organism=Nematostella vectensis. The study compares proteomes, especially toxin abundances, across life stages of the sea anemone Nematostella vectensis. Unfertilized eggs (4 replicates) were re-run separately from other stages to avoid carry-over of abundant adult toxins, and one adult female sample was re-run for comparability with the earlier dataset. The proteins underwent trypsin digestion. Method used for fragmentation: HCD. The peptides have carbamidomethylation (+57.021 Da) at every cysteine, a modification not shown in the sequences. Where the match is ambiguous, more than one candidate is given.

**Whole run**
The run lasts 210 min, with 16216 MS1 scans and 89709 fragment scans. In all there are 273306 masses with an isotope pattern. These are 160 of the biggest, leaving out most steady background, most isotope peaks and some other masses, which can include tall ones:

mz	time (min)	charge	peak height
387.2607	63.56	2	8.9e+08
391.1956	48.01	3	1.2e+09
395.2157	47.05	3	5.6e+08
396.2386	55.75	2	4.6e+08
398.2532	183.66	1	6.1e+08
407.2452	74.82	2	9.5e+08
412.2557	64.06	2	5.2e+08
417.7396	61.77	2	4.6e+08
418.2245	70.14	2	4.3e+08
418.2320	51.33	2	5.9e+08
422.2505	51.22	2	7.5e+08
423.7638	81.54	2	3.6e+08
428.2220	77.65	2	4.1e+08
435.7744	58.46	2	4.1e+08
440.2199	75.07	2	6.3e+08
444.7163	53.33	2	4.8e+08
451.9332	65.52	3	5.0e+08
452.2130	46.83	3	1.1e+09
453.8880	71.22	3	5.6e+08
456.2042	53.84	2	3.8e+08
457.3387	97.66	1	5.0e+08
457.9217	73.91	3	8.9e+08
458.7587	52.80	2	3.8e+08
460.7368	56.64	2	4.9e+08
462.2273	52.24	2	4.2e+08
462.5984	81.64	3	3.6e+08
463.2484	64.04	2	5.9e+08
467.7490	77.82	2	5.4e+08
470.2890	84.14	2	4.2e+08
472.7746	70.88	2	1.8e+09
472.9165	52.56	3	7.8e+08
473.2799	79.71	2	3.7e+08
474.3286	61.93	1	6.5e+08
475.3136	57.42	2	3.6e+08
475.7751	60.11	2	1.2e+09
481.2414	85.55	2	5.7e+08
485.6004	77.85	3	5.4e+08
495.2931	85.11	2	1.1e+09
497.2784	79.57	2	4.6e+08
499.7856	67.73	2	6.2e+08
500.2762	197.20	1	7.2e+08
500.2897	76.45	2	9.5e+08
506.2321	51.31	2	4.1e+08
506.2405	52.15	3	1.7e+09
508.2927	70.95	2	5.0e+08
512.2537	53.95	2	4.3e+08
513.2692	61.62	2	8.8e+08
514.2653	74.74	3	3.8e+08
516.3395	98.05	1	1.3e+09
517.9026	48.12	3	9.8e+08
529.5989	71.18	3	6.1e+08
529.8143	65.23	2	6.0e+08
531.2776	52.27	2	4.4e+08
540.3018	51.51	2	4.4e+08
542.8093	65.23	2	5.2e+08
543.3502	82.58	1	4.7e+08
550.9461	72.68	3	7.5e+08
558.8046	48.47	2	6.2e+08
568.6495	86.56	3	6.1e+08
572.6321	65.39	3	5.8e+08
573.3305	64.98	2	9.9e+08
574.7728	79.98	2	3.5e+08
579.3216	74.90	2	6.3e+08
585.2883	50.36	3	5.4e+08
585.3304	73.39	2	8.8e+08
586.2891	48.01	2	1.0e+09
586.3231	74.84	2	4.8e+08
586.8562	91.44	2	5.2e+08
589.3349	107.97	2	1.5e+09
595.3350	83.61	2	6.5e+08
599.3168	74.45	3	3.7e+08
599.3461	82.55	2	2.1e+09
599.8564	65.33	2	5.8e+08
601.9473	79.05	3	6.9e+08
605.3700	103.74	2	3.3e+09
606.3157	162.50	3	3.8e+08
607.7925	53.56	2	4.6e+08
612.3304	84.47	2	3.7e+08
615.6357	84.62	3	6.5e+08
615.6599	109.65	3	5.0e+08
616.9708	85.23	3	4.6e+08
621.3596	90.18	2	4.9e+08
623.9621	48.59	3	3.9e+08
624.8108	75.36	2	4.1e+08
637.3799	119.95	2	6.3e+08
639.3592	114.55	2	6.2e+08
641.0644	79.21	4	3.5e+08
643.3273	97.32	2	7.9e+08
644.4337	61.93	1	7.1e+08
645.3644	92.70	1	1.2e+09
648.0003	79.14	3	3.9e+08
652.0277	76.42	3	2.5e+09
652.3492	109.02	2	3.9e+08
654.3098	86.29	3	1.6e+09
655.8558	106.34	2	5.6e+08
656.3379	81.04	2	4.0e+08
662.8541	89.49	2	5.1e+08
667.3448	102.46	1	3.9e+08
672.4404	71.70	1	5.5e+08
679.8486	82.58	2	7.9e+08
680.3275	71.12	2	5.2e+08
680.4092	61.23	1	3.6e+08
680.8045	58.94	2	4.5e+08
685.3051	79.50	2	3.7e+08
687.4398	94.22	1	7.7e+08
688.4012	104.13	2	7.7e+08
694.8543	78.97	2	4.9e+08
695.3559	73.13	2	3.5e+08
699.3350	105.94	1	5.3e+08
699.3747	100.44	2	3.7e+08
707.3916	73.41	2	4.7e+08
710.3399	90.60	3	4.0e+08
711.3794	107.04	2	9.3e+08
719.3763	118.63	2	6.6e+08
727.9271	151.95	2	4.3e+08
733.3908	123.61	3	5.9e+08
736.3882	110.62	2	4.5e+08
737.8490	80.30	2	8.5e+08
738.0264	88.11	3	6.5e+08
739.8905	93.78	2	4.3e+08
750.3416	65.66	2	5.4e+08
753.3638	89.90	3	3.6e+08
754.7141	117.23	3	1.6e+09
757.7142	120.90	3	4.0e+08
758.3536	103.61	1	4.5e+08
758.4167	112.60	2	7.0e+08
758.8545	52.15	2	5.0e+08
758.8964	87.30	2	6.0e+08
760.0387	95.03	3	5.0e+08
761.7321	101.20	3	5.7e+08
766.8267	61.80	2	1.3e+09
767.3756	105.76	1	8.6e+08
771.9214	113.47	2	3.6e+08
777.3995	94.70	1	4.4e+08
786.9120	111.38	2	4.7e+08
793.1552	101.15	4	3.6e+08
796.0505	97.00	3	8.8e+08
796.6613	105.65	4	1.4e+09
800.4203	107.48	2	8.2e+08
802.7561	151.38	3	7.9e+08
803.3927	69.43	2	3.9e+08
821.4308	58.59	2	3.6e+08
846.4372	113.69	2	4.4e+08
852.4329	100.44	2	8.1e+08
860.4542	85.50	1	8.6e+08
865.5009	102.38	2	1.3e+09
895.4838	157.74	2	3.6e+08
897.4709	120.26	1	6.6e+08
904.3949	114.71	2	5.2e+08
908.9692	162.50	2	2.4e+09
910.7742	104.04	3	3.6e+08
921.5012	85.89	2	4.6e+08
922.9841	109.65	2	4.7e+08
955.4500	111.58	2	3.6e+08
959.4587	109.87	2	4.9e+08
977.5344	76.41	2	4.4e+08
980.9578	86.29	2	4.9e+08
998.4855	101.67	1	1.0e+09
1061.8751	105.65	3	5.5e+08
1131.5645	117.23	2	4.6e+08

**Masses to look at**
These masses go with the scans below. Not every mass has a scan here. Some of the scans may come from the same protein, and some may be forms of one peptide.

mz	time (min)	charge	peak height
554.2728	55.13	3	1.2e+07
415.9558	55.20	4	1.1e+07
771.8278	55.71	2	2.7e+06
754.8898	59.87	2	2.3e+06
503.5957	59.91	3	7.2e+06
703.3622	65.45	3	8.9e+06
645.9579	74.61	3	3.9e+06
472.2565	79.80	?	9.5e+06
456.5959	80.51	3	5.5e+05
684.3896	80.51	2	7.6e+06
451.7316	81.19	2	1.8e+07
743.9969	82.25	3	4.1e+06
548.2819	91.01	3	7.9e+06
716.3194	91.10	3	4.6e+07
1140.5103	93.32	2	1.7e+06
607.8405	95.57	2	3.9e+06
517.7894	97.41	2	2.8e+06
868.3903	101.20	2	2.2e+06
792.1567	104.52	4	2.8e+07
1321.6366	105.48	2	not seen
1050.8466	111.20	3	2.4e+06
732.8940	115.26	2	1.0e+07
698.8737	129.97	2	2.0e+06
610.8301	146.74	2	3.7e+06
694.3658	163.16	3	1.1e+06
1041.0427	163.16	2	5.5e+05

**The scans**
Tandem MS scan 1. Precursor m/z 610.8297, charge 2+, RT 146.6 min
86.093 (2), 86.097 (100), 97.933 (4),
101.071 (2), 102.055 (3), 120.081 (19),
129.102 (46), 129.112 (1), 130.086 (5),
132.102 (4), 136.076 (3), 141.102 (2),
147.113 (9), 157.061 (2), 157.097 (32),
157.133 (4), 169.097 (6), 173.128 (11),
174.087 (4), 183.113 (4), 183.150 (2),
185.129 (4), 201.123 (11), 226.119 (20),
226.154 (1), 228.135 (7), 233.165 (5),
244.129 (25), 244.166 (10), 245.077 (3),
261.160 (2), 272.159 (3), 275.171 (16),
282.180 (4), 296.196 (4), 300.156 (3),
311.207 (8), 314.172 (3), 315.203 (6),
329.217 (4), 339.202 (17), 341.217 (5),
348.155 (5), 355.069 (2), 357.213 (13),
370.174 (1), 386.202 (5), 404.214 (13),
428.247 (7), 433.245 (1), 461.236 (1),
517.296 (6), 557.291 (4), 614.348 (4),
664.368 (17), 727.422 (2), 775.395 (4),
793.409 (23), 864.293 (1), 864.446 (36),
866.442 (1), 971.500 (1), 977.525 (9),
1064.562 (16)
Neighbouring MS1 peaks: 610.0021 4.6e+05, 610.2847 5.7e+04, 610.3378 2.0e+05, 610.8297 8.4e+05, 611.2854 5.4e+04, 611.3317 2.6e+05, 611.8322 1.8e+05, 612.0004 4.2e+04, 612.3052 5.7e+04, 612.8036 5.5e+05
Potential peptides:
#1 [Carbamyl]-LSLAEFIEGAK | probable
From: EF-hand domain-containing protein (NEMVEDRAFT_v1g86632, A7RMB5)
Annotation: 86.097 is imm L/I, 102.055 is imm E, 120.081 is imm F, 129.102 is a1, 130.086 is y1-NH3, 147.113 is y1, 157.097 is b1, 157.133 is int. LA-CO, 185.129 is int. LA, 201.123 is y2-NH3, 226.119 is b2-H2O, 233.165 is int. FI-CO, 244.129 is b2, 261.160 is int. FI, 272.159 is int. SLA, 275.171 is y3, 300.156 is int. IEG, 314.172 is int. LAE, 329.217 is a3, 339.202 is b3-H2O, 348.155 is int. AEF, 357.213 is b3, 386.202 is y4-H2O, 404.214 is y4, 428.247 is b4, 461.236 is int. LAEF, 517.296 is y5, 557.291 is b5, 664.368 is y6, 775.395 is y7-H2O, 793.409 is y7, 864.446 is y8, 977.525 is y9, 1064.562 is y10

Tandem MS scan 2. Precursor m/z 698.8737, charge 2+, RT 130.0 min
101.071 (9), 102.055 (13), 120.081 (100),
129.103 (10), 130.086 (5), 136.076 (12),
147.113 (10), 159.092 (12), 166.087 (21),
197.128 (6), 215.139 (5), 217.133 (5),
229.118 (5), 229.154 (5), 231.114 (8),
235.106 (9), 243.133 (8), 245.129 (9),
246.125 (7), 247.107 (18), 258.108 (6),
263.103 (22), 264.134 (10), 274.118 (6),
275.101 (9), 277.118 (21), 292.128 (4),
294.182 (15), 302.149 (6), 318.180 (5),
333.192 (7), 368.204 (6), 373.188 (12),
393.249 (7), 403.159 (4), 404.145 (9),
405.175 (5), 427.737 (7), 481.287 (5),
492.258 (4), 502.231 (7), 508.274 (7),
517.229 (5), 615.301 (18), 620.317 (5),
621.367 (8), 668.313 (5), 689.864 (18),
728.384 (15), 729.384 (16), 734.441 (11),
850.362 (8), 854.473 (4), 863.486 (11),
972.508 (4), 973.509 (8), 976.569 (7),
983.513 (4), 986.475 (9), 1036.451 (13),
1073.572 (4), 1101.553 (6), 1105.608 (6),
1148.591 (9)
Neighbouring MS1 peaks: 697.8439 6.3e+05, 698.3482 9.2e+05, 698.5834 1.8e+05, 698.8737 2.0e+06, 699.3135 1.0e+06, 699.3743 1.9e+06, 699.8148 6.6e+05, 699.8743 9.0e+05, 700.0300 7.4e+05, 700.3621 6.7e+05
Potential peptides:
#1 QYELELLDVFK | secure
From: Poly [ADP-ribose] polymerase (NEMVEDRAFT_v1g88355, A7RNW1)
Annotation: 101.071 is a1, 102.055 is imm E, 120.081 is imm F, 129.103 is y1-H2O, 130.086 is y1-NH3, 136.076 is imm Y, 147.113 is y1, 215.139 is int. EL-CO, 229.118 is int. LD, 243.133 is int. EL, 264.134 is a2, 274.118 is b2-H2O, 275.101 is b2-NH3, 292.128 is b2, 294.182 is y2, 393.249 is y3, 403.159 is b3-H2O, 404.145 is b3-NH3, 508.274 is y4, 517.229 is b4-NH3, 621.367 is y5, 689.864 is prec-H2O++, 734.441 is y6, 863.486 is y7, 976.569 is y8, 986.475 is b8-H2O, 1105.608 is y9

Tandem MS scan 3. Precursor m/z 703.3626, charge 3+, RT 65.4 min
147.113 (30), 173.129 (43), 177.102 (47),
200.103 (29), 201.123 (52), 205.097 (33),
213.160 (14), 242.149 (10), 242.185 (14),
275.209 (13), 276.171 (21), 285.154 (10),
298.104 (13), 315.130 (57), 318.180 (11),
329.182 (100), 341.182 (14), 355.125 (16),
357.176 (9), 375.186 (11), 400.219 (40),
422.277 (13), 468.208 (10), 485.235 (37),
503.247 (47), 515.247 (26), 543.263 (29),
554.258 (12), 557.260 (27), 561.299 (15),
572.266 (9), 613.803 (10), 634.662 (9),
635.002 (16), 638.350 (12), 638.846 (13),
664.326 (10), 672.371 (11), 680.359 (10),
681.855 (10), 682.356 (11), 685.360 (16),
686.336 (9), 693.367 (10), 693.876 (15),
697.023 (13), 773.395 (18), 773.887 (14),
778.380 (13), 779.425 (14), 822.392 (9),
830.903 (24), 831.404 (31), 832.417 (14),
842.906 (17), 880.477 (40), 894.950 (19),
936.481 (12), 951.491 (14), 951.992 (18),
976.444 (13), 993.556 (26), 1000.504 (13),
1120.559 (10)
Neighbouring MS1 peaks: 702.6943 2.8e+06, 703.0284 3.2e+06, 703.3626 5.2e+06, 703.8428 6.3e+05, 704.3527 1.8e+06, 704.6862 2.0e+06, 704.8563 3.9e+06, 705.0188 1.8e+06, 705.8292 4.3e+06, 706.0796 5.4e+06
Potential peptides:
#1 GFLKDCPTGHLTVEEFKK via the M+2 peak | secure
From: EF-hand domain-containing protein (NEMVEDRAFT_v1g86632, A7RMB5)
Annotation: 147.113 is y1, 177.102 is a2, 205.097 is b2, 275.209 is y2, 318.180 is b3, 422.277 is y3, 557.260 is b10++, 561.299 is b5, 613.803 is b11++, 634.662 is y16+++, 635.002 is y16+++ iso1, 664.326 is b12++, 680.359 is y5, 693.367 is y12++, 697.023 is prec-NH3+++, 773.395 is y13++, 778.380 is b14++, 779.425 is y6, 822.392 is y14-NH3++, 830.903 is y14++, 831.404 is y14++ iso1, 842.906 is b15++, 880.477 is y7, 894.950 is y15++, 951.491 is y16++, 951.992 is y16++ iso1, 976.444 is b9, 993.556 is y8

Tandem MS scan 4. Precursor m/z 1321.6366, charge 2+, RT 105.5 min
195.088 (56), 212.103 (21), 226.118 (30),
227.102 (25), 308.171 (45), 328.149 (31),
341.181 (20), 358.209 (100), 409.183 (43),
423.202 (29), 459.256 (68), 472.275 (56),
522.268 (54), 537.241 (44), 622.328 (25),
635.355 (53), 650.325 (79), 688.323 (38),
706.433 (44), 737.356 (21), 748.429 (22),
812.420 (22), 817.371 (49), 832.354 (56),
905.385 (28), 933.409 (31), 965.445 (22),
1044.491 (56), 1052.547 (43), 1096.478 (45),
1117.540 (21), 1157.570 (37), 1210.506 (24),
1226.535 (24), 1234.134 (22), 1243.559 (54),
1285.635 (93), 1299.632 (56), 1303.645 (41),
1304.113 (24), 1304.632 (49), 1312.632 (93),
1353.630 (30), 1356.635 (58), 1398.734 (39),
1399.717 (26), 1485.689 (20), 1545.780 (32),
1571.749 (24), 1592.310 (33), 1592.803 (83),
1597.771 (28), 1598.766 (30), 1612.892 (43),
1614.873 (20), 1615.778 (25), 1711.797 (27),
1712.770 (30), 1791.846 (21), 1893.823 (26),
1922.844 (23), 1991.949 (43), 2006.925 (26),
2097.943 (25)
Potential peptides:
#1 GHLDNISNNMFIGAINIENDTPNK via the M+1 peak | secure
From: aconitate hydratase (NEMVEDRAFT_v1g179073, A7RKR4)
Annotation: 195.088 is b2, 212.103 is int. PN, 308.171 is b3, 341.181 is y3-NH3, 358.209 is y3, 423.202 is b4, 459.256 is y4, 537.241 is b5, 622.328 is a6, 650.325 is b6, 688.323 is y6, 737.356 is b7, 817.371 is y7, 965.445 is b9, 1044.491 is y9, 1096.478 is b10, 1157.570 is y10, 1226.535 is b11-NH3, 1243.559 is b11, 1285.635 is y12, 1312.632 is prec-NH3++, 1356.635 is b12, 1398.734 is y13, 1545.780 is y14, 1597.771 is b15, 1598.766 is b15 iso1, 1711.797 is b16, 1991.949 is y18

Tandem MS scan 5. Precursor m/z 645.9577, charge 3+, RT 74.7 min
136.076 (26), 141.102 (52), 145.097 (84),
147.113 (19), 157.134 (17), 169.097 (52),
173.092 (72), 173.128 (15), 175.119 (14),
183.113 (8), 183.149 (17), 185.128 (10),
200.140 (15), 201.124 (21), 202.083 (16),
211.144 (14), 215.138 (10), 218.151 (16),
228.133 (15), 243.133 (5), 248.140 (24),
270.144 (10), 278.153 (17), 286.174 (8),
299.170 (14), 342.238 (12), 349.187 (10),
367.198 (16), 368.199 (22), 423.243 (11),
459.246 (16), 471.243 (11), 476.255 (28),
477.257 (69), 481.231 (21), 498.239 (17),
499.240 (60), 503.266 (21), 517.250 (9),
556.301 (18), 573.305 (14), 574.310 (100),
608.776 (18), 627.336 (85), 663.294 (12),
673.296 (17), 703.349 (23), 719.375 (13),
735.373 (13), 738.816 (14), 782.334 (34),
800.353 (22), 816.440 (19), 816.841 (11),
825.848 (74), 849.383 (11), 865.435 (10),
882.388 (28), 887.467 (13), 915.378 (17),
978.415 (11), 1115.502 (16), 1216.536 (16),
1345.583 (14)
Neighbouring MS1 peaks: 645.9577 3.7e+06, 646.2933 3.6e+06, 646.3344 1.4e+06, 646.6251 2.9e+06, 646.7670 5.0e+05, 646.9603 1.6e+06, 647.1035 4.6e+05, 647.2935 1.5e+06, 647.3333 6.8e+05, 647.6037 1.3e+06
Potential peptides:
#1 TAISSMETSLDHCGPMAK | secure
From: Amidase domain-containing protein (NEMVEDRAFT_v1g188563, A7SDJ7)
Annotation: 145.097 is a2, 147.113 is y1, 173.092 is b2, 200.140 is y2-H2O, 201.124 is y2-NH3, 218.151 is y2, 286.174 is b3, 349.187 is y3, 503.266 is y5, 608.776 is y11++, 663.294 is y6, 673.296 is y12++, 738.816 is y13++, 782.334 is y14++, 800.353 is y7, 816.841 is y15-H2O++, 825.848 is y15++, 882.388 is y16++, 915.378 is y8, 1115.502 is y10, 1216.536 is y11, 1345.583 is y12

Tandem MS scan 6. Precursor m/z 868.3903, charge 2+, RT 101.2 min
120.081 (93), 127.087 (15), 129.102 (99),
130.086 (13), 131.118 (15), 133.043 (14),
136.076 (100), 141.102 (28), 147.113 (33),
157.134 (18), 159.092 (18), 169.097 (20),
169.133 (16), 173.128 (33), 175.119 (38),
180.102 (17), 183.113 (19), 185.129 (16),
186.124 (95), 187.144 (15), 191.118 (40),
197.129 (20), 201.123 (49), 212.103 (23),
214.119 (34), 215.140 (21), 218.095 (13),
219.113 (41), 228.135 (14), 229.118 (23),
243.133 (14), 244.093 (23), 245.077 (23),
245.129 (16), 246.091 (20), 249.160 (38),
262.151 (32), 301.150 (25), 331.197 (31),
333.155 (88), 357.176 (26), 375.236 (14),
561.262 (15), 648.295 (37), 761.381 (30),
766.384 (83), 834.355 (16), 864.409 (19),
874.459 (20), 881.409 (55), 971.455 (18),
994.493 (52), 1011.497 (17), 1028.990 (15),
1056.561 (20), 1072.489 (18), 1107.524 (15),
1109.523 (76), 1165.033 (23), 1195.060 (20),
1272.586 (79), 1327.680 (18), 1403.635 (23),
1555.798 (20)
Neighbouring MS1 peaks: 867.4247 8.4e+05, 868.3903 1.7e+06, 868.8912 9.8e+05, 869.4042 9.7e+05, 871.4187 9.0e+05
Potential peptides:
#1 AFNMYDLDGNGYISR | secure
From: a variant or close relative of EF-hand domain-containing protein (NEMVEDRAFT_v1g86632, A7RMB5)
Annotation: 120.081 is imm F, 136.076 is imm Y, 173.128 is int. IS-CO, 175.119 is y1, 183.113 is int. IS-H2O, 191.118 is a2, 201.123 is int. IS, 218.095 is int. NM-CO, 219.113 is b2, 229.118 is int. DL, 245.129 is y2-NH3, 246.091 is int. NM, 262.151 is y2, 333.155 is b3, 375.236 is y3, 766.384 is y7, 881.409 is y8, 994.493 is y9, 1109.523 is y10, 1272.586 is y11, 1403.635 is y12

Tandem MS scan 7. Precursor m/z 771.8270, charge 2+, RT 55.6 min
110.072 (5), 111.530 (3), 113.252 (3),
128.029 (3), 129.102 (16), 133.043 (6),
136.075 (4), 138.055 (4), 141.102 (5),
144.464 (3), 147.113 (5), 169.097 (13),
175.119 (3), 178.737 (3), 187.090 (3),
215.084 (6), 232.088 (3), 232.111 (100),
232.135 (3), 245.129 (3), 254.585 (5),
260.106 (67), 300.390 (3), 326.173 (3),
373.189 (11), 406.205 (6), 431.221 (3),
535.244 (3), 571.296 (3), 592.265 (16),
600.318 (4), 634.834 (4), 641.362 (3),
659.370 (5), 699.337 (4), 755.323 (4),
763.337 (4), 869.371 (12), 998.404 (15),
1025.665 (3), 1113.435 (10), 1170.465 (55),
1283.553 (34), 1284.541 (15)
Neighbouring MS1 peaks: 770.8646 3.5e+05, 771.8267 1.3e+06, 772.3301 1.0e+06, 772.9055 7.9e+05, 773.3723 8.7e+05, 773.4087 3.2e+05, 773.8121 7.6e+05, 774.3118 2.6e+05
Potential peptides:
#1 CVIGDENYGEGSSR | secure
From: aconitate hydratase (NEMVEDRAFT_v1g179073, A7RKR4)
Annotation: 133.043 is a1, 136.075 is imm Y, 175.119 is y1, 232.111 is a2, 245.129 is y2-NH3, 260.106 is b2, 373.189 is b3, 406.205 is y4, 535.244 is y5, 592.265 is y6, 755.323 is y7, 869.371 is y8, 998.404 is y9, 1113.435 is y10, 1170.465 is y11, 1283.553 is y12

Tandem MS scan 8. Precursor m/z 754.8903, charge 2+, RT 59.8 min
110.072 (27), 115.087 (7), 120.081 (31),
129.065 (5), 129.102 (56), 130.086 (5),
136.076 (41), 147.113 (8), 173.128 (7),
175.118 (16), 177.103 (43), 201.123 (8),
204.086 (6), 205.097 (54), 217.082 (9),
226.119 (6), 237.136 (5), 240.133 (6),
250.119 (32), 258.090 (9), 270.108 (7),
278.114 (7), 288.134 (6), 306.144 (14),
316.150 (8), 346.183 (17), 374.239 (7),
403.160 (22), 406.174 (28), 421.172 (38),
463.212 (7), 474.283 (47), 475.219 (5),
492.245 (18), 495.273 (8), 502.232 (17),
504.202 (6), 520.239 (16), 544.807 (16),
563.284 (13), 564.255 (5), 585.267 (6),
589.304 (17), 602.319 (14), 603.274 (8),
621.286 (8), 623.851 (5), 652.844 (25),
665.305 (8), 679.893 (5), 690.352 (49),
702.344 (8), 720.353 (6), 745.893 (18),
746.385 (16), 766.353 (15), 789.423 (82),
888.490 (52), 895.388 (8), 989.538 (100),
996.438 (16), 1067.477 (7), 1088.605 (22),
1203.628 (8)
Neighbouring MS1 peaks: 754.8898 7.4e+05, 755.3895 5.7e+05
Potential peptides:
#1 GFTDVTVVTDKGNR | secure
From: Ferroptosis suppressor protein 1 (NEMVEDRAFT_v1g164994, A7S0N6)
Annotation: 120.081 is imm F, 173.128 is int. VT-CO, 175.118 is y1, 177.103 is a2, 201.123 is int. VT, 205.097 is b2, 217.082 is int. TD, 288.134 is b3-H2O, 306.144 is b3, 316.150 is int. TDV, 346.183 is y3, 403.160 is b4-H2O, 421.172 is b4, 474.283 is y4, 492.245 is a5, 495.273 is y9++, 502.232 is b5-H2O, 520.239 is b5, 544.807 is y10++, 589.304 is y5, 602.319 is y11++, 603.274 is b6-H2O, 621.286 is b6, 652.844 is y12++, 690.352 is y6, 702.344 is b7-H2O, 720.353 is b7, 789.423 is y7, 888.490 is y8, 989.538 is y9, 1088.605 is y10, 1203.628 is y11

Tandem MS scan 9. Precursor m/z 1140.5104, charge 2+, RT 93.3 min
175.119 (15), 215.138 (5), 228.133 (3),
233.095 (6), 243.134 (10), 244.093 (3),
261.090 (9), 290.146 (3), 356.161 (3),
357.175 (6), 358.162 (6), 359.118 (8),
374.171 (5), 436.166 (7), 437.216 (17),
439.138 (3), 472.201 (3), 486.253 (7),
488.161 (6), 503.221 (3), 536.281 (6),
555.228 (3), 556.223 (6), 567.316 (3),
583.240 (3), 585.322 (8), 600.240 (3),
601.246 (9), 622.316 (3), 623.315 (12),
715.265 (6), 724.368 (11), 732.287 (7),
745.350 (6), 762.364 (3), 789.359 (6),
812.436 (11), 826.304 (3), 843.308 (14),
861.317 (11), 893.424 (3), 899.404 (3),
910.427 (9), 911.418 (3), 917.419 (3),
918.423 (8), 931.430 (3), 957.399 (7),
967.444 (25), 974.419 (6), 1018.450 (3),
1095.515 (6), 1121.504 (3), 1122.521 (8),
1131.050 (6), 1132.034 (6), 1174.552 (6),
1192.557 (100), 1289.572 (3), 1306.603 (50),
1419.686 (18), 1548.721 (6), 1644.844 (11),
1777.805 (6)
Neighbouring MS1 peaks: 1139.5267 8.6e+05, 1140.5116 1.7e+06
Potential peptides:
#1 EMLEDNEINPQGGETSVFDR | secure
From: Poly [ADP-ribose] polymerase (NEMVEDRAFT_v1g88355, A7RNW1)
Annotation: 175.119 is y1, 215.138 is int. LE-CO, 228.133 is int. IN, 233.095 is a2, 243.134 is int. LE, 244.093 is int. NE, 261.090 is b2, 290.146 is y2, 356.161 is b3-H2O, 357.175 is int. NEI, 358.162 is int. LED, 359.118 is int. EDN, 374.171 is b3, 437.216 is y3, 472.201 is int. LEDN, 488.161 is int. EDNE, 503.221 is b4, 536.281 is y4, 600.240 is b5-H2O, 623.315 is y5, 715.265 is b6-NH3, 724.368 is y6, 732.287 is b6, 843.308 is b7-H2O, 861.317 is b7, 910.427 is y8, 957.399 is b8-NH3, 967.444 is y9, 974.419 is b8, 1095.515 is y10, 1174.552 is y11-H2O, 1192.557 is y11, 1289.572 is y12-NH3, 1306.603 is y12, 1419.686 is y13, 1548.721 is y14, 1777.805 is y16

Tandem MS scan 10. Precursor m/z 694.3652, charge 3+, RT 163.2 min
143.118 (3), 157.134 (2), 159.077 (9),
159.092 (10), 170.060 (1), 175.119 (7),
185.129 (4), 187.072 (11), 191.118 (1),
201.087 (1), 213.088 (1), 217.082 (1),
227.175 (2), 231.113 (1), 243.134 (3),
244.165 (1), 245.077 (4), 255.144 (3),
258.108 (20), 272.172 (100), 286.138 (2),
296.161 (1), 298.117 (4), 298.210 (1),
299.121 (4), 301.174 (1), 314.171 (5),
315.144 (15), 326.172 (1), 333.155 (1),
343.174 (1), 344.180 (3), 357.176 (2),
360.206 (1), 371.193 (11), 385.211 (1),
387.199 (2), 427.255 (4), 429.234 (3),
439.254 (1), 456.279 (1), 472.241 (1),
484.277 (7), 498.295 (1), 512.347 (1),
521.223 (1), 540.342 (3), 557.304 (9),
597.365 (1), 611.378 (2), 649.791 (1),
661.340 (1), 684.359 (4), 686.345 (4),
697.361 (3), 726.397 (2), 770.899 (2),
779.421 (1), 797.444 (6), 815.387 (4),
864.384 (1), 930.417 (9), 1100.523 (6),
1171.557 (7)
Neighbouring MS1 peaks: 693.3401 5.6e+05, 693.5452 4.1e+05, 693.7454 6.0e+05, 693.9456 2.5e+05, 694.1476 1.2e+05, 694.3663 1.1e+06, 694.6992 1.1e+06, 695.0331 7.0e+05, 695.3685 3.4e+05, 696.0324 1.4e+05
Potential peptides:
#1 DAALLLEAIAGLDEEGLDPR | secure
From: Amidase domain-containing protein (NEMVEDRAFT_v1g188563, A7SDJ7)
Annotation: 157.134 is int. AL-CO, 159.077 is a2, 175.119 is y1, 185.129 is int. AL, 187.072 is b2, 201.087 is int. EA, 213.088 is int. DP, 217.082 is int. DE-CO, 227.175 is int. LL, 243.134 is int. LE, 245.077 is int. DE, 255.144 is y2-NH3, 258.108 is b3, 272.172 is y2, 286.138 is int. GLD, 296.161 is int. LEA-H2O, 298.210 is int. ALL, 314.171 is int. LEA, 326.172 is int. LDP, 357.176 is int. AGLD, 371.193 is b4, 385.211 is int. EAIA, 387.199 is y3, 427.255 is int. LLEA, 456.279 is a5, 484.277 is b5, 557.304 is y5, 597.365 is b6, 686.345 is y6, 726.397 is b7, 797.444 is b8, 815.387 is y7, 930.417 is y8, 1100.523 is y10, 1171.557 is y11

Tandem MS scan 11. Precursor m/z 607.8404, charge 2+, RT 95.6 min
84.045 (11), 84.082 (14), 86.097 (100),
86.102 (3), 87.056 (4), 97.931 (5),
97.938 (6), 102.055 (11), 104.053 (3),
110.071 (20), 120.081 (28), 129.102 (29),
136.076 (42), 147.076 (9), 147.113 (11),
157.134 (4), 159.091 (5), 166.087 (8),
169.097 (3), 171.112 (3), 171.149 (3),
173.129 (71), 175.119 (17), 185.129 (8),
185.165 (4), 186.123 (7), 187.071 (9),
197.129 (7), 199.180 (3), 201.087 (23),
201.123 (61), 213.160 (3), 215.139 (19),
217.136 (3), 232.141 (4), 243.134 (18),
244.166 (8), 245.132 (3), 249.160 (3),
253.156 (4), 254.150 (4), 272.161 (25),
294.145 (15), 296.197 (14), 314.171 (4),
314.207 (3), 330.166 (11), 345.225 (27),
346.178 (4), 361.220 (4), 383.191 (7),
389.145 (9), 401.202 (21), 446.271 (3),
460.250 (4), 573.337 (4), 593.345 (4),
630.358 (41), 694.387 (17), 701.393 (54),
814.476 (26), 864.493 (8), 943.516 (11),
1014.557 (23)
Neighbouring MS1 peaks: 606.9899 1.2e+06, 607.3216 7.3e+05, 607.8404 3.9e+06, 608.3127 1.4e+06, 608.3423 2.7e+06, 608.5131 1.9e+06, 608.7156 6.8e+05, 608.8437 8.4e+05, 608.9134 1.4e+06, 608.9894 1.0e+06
Potential peptides:
#1 SLAEIAGIDGLR | secure
From: Poly [ADP-ribose] polymerase (NEMVEDRAFT_v1g88355, A7RNW1)
Annotation: 84.045 is imm E-H2O, 86.097 is imm L/I, 102.055 is imm E, 157.134 is int. LA-CO, 171.112 is int. GI, 173.129 is a2, 175.119 is y1, 185.129 is int. LA, 201.087 is int. AE, 201.123 is b2, 215.139 is int. EI-CO, 243.134 is int. EI, 244.166 is a3, 254.150 is b3-H2O, 272.161 is b3, 314.171 is int. LAE, 345.225 is y3, 383.191 is b4-H2O, 401.202 is b4, 460.250 is y4, 573.337 is y5, 630.358 is y6, 701.393 is y7, 814.476 is y8, 943.516 is y9, 1014.557 is y10

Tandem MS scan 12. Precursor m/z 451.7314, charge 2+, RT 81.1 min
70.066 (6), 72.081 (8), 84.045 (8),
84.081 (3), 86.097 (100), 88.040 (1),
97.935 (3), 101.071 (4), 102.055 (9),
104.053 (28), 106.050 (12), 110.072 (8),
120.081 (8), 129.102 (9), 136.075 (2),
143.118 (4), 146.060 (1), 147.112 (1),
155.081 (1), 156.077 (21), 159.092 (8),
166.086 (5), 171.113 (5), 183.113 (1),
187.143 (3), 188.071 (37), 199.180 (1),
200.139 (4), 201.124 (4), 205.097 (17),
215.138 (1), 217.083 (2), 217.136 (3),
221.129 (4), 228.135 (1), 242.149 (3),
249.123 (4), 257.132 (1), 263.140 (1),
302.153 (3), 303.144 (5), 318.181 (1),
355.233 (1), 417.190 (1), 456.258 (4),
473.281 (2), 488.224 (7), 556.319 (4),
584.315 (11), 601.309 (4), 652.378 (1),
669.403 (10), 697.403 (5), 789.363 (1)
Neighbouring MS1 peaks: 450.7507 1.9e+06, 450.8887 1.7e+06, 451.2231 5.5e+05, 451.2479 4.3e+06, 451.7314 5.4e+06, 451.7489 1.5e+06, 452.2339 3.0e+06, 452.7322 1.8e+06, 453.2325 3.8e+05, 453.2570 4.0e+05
Potential peptides:
#1 LGMLANFH | probable
From: Ferroptosis suppressor protein 1 (NEMVEDRAFT_v1g164994, A7S0N6)
Annotation: 86.097 is imm L/I, 104.053 is imm M, 110.072 is imm H, 120.081 is imm F, 143.118 is a2, 156.077 is y1, 171.113 is b2, 302.153 is b3, 303.144 is y2, 417.190 is y3, 488.224 is y4, 601.309 is y5, 789.363 is y7

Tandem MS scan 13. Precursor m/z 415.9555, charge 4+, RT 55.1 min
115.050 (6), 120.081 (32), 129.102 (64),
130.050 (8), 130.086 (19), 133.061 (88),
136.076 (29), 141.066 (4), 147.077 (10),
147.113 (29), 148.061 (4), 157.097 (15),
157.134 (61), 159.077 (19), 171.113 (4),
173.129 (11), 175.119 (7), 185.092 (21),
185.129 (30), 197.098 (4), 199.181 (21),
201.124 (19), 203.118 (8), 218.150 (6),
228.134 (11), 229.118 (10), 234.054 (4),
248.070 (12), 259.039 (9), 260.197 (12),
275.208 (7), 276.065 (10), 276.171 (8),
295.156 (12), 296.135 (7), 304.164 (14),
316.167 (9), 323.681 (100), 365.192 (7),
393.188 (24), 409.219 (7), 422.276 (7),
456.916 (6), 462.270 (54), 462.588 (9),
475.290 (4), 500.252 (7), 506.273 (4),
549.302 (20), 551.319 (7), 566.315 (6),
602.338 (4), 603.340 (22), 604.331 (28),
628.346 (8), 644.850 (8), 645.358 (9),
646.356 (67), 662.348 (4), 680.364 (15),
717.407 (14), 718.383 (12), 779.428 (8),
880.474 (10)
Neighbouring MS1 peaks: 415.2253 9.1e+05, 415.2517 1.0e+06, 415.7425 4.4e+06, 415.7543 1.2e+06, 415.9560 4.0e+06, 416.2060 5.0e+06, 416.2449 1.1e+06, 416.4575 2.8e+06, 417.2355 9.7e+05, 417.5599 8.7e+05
Potential peptides:
#1 DCPTGHLTVEEFKK | secure
From: EF-hand domain-containing protein (NEMVEDRAFT_v1g86632, A7RMB5)
Annotation: 120.081 is imm F, 129.102 is y1-H2O, 130.086 is y1-NH3, 147.113 is y1, 248.070 is a2, 275.208 is y2, 276.065 is b2, 422.276 is y3, 462.588 is y12+++, 551.319 is y4, 644.850 is y11++, 662.348 is y5-H2O, 680.364 is y5, 779.428 is y6, 880.474 is y7

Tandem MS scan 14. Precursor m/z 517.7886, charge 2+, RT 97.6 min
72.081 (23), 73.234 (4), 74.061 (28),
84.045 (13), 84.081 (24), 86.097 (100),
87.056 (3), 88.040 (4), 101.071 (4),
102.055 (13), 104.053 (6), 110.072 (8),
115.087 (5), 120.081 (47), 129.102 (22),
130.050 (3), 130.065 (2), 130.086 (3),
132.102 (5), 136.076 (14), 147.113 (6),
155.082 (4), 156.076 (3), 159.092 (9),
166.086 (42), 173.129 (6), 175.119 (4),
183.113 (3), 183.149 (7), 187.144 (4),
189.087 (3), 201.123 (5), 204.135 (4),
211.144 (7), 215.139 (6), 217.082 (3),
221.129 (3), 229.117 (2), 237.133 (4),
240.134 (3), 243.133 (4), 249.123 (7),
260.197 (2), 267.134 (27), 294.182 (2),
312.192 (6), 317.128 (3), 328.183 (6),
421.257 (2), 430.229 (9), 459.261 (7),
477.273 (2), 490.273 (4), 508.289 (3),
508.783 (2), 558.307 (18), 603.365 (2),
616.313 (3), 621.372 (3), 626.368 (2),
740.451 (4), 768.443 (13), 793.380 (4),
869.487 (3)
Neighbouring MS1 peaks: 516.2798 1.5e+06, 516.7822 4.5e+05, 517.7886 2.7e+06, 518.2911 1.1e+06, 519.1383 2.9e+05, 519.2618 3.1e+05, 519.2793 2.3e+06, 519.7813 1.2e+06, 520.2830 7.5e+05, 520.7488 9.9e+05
Potential peptides:
#1 KQGMLPLTF | probable
From: aconitate hydratase (NEMVEDRAFT_v1g179073, A7RKR4)
Annotation: 74.061 is imm T, 84.045 is imm Q-NH3, 84.081 is imm K-NH3, 86.097 is imm L/I, 101.071 is imm Q, 104.053 is imm M, 120.081 is imm F, 166.086 is y1, 183.149 is int. LP-CO, 187.144 is int. LT-CO, 211.144 is int. LP, 215.139 is int. LT, 240.134 is b2-NH3, 249.123 is y2-H2O, 267.134 is y2, 294.182 is int. PLT-H2O, 312.192 is int. PLT, 317.128 is int. QGM, 328.183 is b6++, 459.261 is y4-H2O, 477.273 is y4, 508.783 is prec-H2O++, 558.307 is b5, 740.451 is a7, 768.443 is b7, 869.487 is b8

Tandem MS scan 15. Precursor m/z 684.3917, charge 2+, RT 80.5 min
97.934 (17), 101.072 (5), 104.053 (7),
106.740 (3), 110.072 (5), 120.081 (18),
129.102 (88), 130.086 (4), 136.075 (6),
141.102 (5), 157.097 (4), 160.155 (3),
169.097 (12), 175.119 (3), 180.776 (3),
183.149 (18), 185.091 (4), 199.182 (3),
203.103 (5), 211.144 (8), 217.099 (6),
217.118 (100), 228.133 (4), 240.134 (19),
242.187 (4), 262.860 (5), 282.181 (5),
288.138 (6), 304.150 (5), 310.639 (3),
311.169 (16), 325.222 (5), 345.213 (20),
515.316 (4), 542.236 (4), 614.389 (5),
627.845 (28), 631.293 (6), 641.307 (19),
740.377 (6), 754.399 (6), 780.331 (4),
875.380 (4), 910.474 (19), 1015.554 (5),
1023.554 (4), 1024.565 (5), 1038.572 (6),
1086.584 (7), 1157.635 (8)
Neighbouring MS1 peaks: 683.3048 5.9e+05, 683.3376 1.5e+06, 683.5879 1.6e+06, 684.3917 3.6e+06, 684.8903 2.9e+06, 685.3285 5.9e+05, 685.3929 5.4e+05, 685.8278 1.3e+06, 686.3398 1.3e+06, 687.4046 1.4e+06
Potential peptides:
#1 IPAAACGIVGLKPT | secure
From: Amidase domain-containing protein (NEMVEDRAFT_v1g188563, A7SDJ7)
Annotation: 129.102 is int. VG-CO, 141.102 is int. PA-CO, 157.097 is int. VG, 169.097 is int. PA, 183.149 is a2, 211.144 is b2, 217.118 is y2, 240.134 is int. PAA, 242.187 is int. LK, 282.181 is b3, 311.169 is int. PAAA, 345.213 is y3, 515.316 is y5, 614.389 is y6, 627.845 is y13++, 641.307 is b7, 754.399 is b8, 910.474 is b10, 1015.554 is y10, 1023.554 is b11, 1024.565 is b11 iso1, 1086.584 is y11, 1157.635 is y12

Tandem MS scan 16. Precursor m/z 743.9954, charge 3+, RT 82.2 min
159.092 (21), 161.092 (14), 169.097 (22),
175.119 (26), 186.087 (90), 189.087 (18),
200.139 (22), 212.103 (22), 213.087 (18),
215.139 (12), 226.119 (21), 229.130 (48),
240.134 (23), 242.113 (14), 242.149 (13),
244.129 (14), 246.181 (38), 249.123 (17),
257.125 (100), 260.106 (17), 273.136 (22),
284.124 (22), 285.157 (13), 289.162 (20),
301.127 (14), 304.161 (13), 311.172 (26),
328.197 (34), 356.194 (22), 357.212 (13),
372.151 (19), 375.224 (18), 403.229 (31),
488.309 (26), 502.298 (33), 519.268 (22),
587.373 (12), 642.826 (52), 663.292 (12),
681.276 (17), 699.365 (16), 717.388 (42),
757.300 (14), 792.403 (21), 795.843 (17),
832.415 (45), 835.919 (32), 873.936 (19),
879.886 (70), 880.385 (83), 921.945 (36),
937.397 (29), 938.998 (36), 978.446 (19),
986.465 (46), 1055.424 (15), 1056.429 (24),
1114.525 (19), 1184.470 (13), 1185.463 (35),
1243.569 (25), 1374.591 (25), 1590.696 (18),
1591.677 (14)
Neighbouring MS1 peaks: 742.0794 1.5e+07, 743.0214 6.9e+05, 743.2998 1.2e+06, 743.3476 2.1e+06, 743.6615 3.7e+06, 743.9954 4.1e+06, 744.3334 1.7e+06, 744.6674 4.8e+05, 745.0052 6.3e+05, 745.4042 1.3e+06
Potential peptides:
#1 GGAAVDPASEMEDDCHVLEVK via the M+1 peak | secure
From: Poly [ADP-ribose] polymerase (NEMVEDRAFT_v1g88355, A7RNW1)
Annotation: 186.087 is b3, 229.130 is a4, 242.149 is int. AAV, 246.181 is y2, 257.125 is b4, 284.124 is int. DPA, 328.197 is a5, 356.194 is b5, 357.212 is y3-H2O, 375.224 is y3, 488.309 is y4, 587.373 is y5, 795.843 is y13++, 879.886 is y15++, 880.385 is y15++ iso1, 937.397 is y16++, 1114.525 is y9, 1243.569 is y10, 1374.591 is y11, 1590.696 is y13

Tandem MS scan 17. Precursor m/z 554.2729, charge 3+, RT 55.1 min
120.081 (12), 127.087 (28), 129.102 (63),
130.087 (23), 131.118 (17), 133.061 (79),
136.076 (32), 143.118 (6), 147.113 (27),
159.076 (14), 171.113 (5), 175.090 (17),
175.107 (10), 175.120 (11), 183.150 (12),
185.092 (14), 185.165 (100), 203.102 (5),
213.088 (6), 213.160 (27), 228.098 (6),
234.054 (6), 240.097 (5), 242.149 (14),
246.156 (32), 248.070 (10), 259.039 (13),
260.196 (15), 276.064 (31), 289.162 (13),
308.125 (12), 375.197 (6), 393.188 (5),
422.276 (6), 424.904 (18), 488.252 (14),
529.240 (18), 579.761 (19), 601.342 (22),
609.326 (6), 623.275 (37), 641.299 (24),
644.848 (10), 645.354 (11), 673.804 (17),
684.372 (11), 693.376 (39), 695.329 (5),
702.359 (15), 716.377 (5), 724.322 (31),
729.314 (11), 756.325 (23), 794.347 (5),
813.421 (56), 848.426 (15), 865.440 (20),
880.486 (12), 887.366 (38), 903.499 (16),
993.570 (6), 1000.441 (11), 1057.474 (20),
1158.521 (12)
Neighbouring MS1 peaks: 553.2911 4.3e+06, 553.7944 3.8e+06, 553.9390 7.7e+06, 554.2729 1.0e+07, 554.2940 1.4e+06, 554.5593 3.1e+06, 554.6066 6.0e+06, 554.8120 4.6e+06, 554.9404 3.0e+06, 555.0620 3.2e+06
Same neutral mass as scan 13, at another charge and at about the same time. Recurring here: that scan's b2, y1, y3, y7 and y11++.
Potential peptides:
#1 DCPTGHLTVEEFKK | probable
From: EF-hand domain-containing protein (NEMVEDRAFT_v1g86632, A7RMB5)
Annotation: 120.081 is imm F, 129.102 is y1-H2O, 130.087 is y1-NH3, 147.113 is y1, 248.070 is a2, 276.064 is b2, 422.276 is y3, 644.848 is y11++, 645.354 is y11++ iso1, 684.372 is y12-H2O++, 693.376 is y12++, 880.486 is y7, 993.570 is y8

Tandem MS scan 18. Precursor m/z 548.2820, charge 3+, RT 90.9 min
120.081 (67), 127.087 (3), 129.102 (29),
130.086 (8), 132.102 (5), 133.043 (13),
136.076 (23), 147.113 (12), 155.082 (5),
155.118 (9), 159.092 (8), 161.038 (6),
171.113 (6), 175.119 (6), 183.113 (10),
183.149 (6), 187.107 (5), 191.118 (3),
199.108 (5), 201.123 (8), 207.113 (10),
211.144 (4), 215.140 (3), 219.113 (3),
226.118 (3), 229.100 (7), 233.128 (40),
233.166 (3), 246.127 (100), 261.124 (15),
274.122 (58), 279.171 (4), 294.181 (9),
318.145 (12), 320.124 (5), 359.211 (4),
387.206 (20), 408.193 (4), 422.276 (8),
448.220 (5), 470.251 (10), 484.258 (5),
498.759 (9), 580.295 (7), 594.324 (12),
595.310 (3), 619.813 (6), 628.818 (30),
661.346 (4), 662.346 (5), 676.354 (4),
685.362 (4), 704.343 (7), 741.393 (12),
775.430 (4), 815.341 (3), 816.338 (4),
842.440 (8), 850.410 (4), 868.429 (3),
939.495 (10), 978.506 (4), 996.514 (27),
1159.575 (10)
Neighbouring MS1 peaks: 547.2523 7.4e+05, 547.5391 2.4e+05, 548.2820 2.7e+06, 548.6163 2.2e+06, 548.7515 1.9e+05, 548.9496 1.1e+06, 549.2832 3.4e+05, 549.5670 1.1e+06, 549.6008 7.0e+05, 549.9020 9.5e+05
Potential peptides:
#1 CLIPYGPTFGDKFK | secure
From: Ferroptosis suppressor protein 1 (NEMVEDRAFT_v1g164994, A7S0N6)
Annotation: 120.081 is imm F, 127.087 is int. GP-CO, 129.102 is y1-H2O, 130.086 is y1-NH3, 133.043 is a1, 136.076 is imm Y, 147.113 is y1, 155.082 is int. GP, 171.113 is int. PT-CO, 183.149 is int. IP-CO, 199.108 is int. PT, 211.144 is int. IP, 233.128 is int. PY-CO, 246.127 is a2, 261.124 is int. PY, 274.122 is b2, 294.181 is y2, 318.145 is int. PYG, 320.124 is int. FGD, 359.211 is a3, 387.206 is b3, 422.276 is y3, 448.220 is int. FGDK, 470.251 is y8++, 484.258 is b4, 498.759 is y9++, 580.295 is y10++, 594.324 is y5, 619.813 is y11-H2O++, 628.818 is y11++, 676.354 is y12-H2O++, 685.362 is y12++, 704.343 is b6, 741.393 is y6, 842.440 is y7, 939.495 is y8, 978.506 is y9-H2O, 996.514 is y9, 1159.575 is y10

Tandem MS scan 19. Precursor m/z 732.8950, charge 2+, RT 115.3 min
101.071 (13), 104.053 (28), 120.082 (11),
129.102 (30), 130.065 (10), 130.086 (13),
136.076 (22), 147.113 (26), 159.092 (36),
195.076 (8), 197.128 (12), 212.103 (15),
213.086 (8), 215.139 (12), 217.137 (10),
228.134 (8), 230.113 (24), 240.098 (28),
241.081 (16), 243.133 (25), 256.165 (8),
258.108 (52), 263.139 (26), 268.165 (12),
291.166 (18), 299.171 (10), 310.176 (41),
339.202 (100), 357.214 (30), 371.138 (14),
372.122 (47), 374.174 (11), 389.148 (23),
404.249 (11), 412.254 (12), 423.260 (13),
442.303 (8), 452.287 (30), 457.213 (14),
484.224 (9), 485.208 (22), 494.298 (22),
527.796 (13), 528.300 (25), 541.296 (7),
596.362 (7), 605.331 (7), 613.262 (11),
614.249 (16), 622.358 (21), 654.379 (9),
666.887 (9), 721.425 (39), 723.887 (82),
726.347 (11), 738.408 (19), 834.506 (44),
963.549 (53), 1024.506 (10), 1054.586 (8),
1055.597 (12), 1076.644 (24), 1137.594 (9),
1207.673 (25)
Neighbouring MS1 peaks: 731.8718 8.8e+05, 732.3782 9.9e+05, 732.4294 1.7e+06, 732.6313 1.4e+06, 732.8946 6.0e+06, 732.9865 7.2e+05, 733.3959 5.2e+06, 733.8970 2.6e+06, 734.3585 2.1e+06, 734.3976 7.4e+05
Potential peptides:
#1 QEMLEIVQAIYK | secure
From: a variant or close relative of EF-hand domain-containing protein (NEMVEDRAFT_v1g86632, A7RMB5)
Annotation: 101.071 is a1, 104.053 is imm M, 129.102 is y1-H2O, 130.086 is y1-NH3, 136.076 is imm Y, 147.113 is y1, 215.139 is int. LE-CO, 228.134 is int. VQ, 230.113 is a2, 240.098 is b2-H2O, 241.081 is b2-NH3, 243.133 is int. LE, 258.108 is b2, 299.171 is int. VQA, 310.176 is y2, 371.138 is b3-H2O, 372.122 is b3-NH3, 374.174 is int. EML, 389.148 is b3, 412.254 is int. IVQA, 423.260 is y3, 484.224 is b4-H2O, 485.208 is b4-NH3, 494.298 is y4, 605.331 is y5-NH3, 613.262 is b5-H2O, 614.249 is b5-NH3, 622.358 is y5, 721.425 is y6, 723.887 is prec-H2O++, 726.347 is b6-H2O, 834.506 is y7, 963.549 is y8, 1024.506 is b9-H2O, 1076.644 is y9, 1137.594 is b10-H2O, 1207.673 is y10

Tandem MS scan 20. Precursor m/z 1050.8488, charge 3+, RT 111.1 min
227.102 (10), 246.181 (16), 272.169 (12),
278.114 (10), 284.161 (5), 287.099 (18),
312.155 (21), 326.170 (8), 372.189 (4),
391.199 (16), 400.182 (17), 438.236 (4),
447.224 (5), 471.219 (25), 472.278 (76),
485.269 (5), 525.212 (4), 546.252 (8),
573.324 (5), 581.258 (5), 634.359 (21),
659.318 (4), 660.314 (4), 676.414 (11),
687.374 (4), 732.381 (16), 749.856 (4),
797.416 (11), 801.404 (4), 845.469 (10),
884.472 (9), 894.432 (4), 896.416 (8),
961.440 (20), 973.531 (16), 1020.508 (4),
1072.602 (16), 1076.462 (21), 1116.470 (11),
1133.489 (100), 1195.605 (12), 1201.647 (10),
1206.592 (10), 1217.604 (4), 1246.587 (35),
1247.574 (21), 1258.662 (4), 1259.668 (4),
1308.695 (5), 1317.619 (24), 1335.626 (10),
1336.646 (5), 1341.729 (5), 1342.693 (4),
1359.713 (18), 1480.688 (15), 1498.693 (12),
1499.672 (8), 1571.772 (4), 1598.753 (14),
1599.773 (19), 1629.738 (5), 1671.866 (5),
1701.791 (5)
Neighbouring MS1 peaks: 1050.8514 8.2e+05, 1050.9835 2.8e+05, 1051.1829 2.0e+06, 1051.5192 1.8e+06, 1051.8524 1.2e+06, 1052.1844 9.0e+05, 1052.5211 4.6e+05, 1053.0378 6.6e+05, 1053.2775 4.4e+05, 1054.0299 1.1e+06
Potential peptides:
#1 LKVDEFLQVEGTPDVYAIGDCNNTPEVK | secure
From: Ferroptosis suppressor protein 1 (NEMVEDRAFT_v1g164994, A7S0N6)
Annotation: 227.102 is int. PE, 246.181 is y2, 284.161 is b5-H2O++, 312.155 is int. PDV, 326.170 is int. PEV, 472.278 is y4, 546.252 is int. PDVYA, 573.324 is y5, 659.318 is y12++, 687.374 is y6, 732.381 is b6, 801.404 is y7, 845.469 is b7, 896.416 is y16++, 961.440 is y8, 973.531 is b8, 1072.602 is b9, 1076.462 is y9, 1116.470 is y10-NH3, 1133.489 is y10, 1201.647 is b10, 1246.587 is y11, 1258.662 is b11, 1259.668 is b11 iso1, 1317.619 is y12, 1341.729 is b12-H2O, 1342.693 is b12-NH3, 1359.713 is b12, 1480.688 is y13, 1571.772 is b14

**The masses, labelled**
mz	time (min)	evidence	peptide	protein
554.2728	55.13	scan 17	DCPTGHLTVEEFKK	EF-hand domain-containing protein (A7RMB5)
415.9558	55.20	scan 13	DCPTGHLTVEEFKK	EF-hand domain-containing protein (A7RMB5)
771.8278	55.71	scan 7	CVIGDENYGEGSSR	aconitate hydratase (A7RKR4)
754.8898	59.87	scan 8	GFTDVTVVTDKGNR	Ferroptosis suppressor protein 1 (A7S0N6)
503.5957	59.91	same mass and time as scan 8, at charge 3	GFTDVTVVTDKGNR	Ferroptosis suppressor protein 1 (A7S0N6)
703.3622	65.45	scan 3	GFLKDCPTGHLTVEEFKK via the M+2 peak	EF-hand domain-containing protein (A7RMB5)
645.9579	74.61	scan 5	TAISSMETSLDHCGPMAK	Amidase domain-containing protein (A7SDJ7)
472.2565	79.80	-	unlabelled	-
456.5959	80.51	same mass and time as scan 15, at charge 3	IPAAACGIVGLKPT	Amidase domain-containing protein (A7SDJ7)
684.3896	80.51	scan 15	IPAAACGIVGLKPT	Amidase domain-containing protein (A7SDJ7)
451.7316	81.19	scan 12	LGMLANFH	Ferroptosis suppressor protein 1 (A7S0N6)
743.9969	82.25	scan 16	GGAAVDPASEMEDDCHVLEVK via the M+1 peak	Poly [ADP-ribose] polymerase (A7RNW1)
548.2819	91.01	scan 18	CLIPYGPTFGDKFK	Ferroptosis suppressor protein 1 (A7S0N6)
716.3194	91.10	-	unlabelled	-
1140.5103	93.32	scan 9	EMLEDNEINPQGGETSVFDR	Poly [ADP-ribose] polymerase (A7RNW1)
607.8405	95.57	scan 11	SLAEIAGIDGLR	Poly [ADP-ribose] polymerase (A7RNW1)
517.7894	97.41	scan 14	KQGMLPLTF	aconitate hydratase (A7RKR4)
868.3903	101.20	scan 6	AFNMYDLDGNGYISR	a variant or close relative of EF-hand domain-containing protein (A7RMB5)
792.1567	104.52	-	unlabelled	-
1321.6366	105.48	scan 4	GHLDNISNNMFIGAINIENDTPNK via the M+1 peak	aconitate hydratase (A7RKR4)
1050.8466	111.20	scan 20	LKVDEFLQVEGTPDVYAIGDCNNTPEVK	Ferroptosis suppressor protein 1 (A7S0N6)
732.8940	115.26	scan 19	QEMLEIVQAIYK	a variant or close relative of EF-hand domain-containing protein (A7RMB5)
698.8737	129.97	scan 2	QYELELLDVFK	Poly [ADP-ribose] polymerase (A7RNW1)
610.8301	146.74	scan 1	[Carbamyl]-LSLAEFIEGAK	EF-hand domain-containing protein (A7RMB5)
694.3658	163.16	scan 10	DAALLLEAIAGLDEEGLDPR	Amidase domain-containing protein (A7SDJ7)
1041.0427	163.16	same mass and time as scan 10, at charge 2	DAALLLEAIAGLDEEGLDPR	Amidase domain-containing protein (A7SDJ7)

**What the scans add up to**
- Scans 1, 3, 6, 13, 17 and 19: 5 peptides of EF-hand domain-containing protein (NEMVEDRAFT_v1g86632, A7RMB5) or of its close relatives.
- Scans 2, 9, 11 and 16: 4 peptides of Poly [ADP-ribose] polymerase (NEMVEDRAFT_v1g88355, A7RNW1). These scans cover residues 24-35, 213-232, 481-501 and 782-792 of its 968 residues.
- Scans 4, 7 and 14: 3 peptides of aconitate hydratase (NEMVEDRAFT_v1g179073, A7RKR4). These scans cover residues 511-534, 561-574 and 604-612 of its 681 residues.
- Scans 5, 10 and 15: 3 peptides of Amidase domain-containing protein (NEMVEDRAFT_v1g188563, A7SDJ7). These scans cover residues 221-234, 241-258 and 262-281 of its 476 residues.
- Scans 8, 12, 18 and 20: 4 peptides of Ferroptosis suppressor protein 1 (NEMVEDRAFT_v1g164994, A7S0N6). These scans cover residues 16-29, 170-183 and 216-251 of its 326 residues.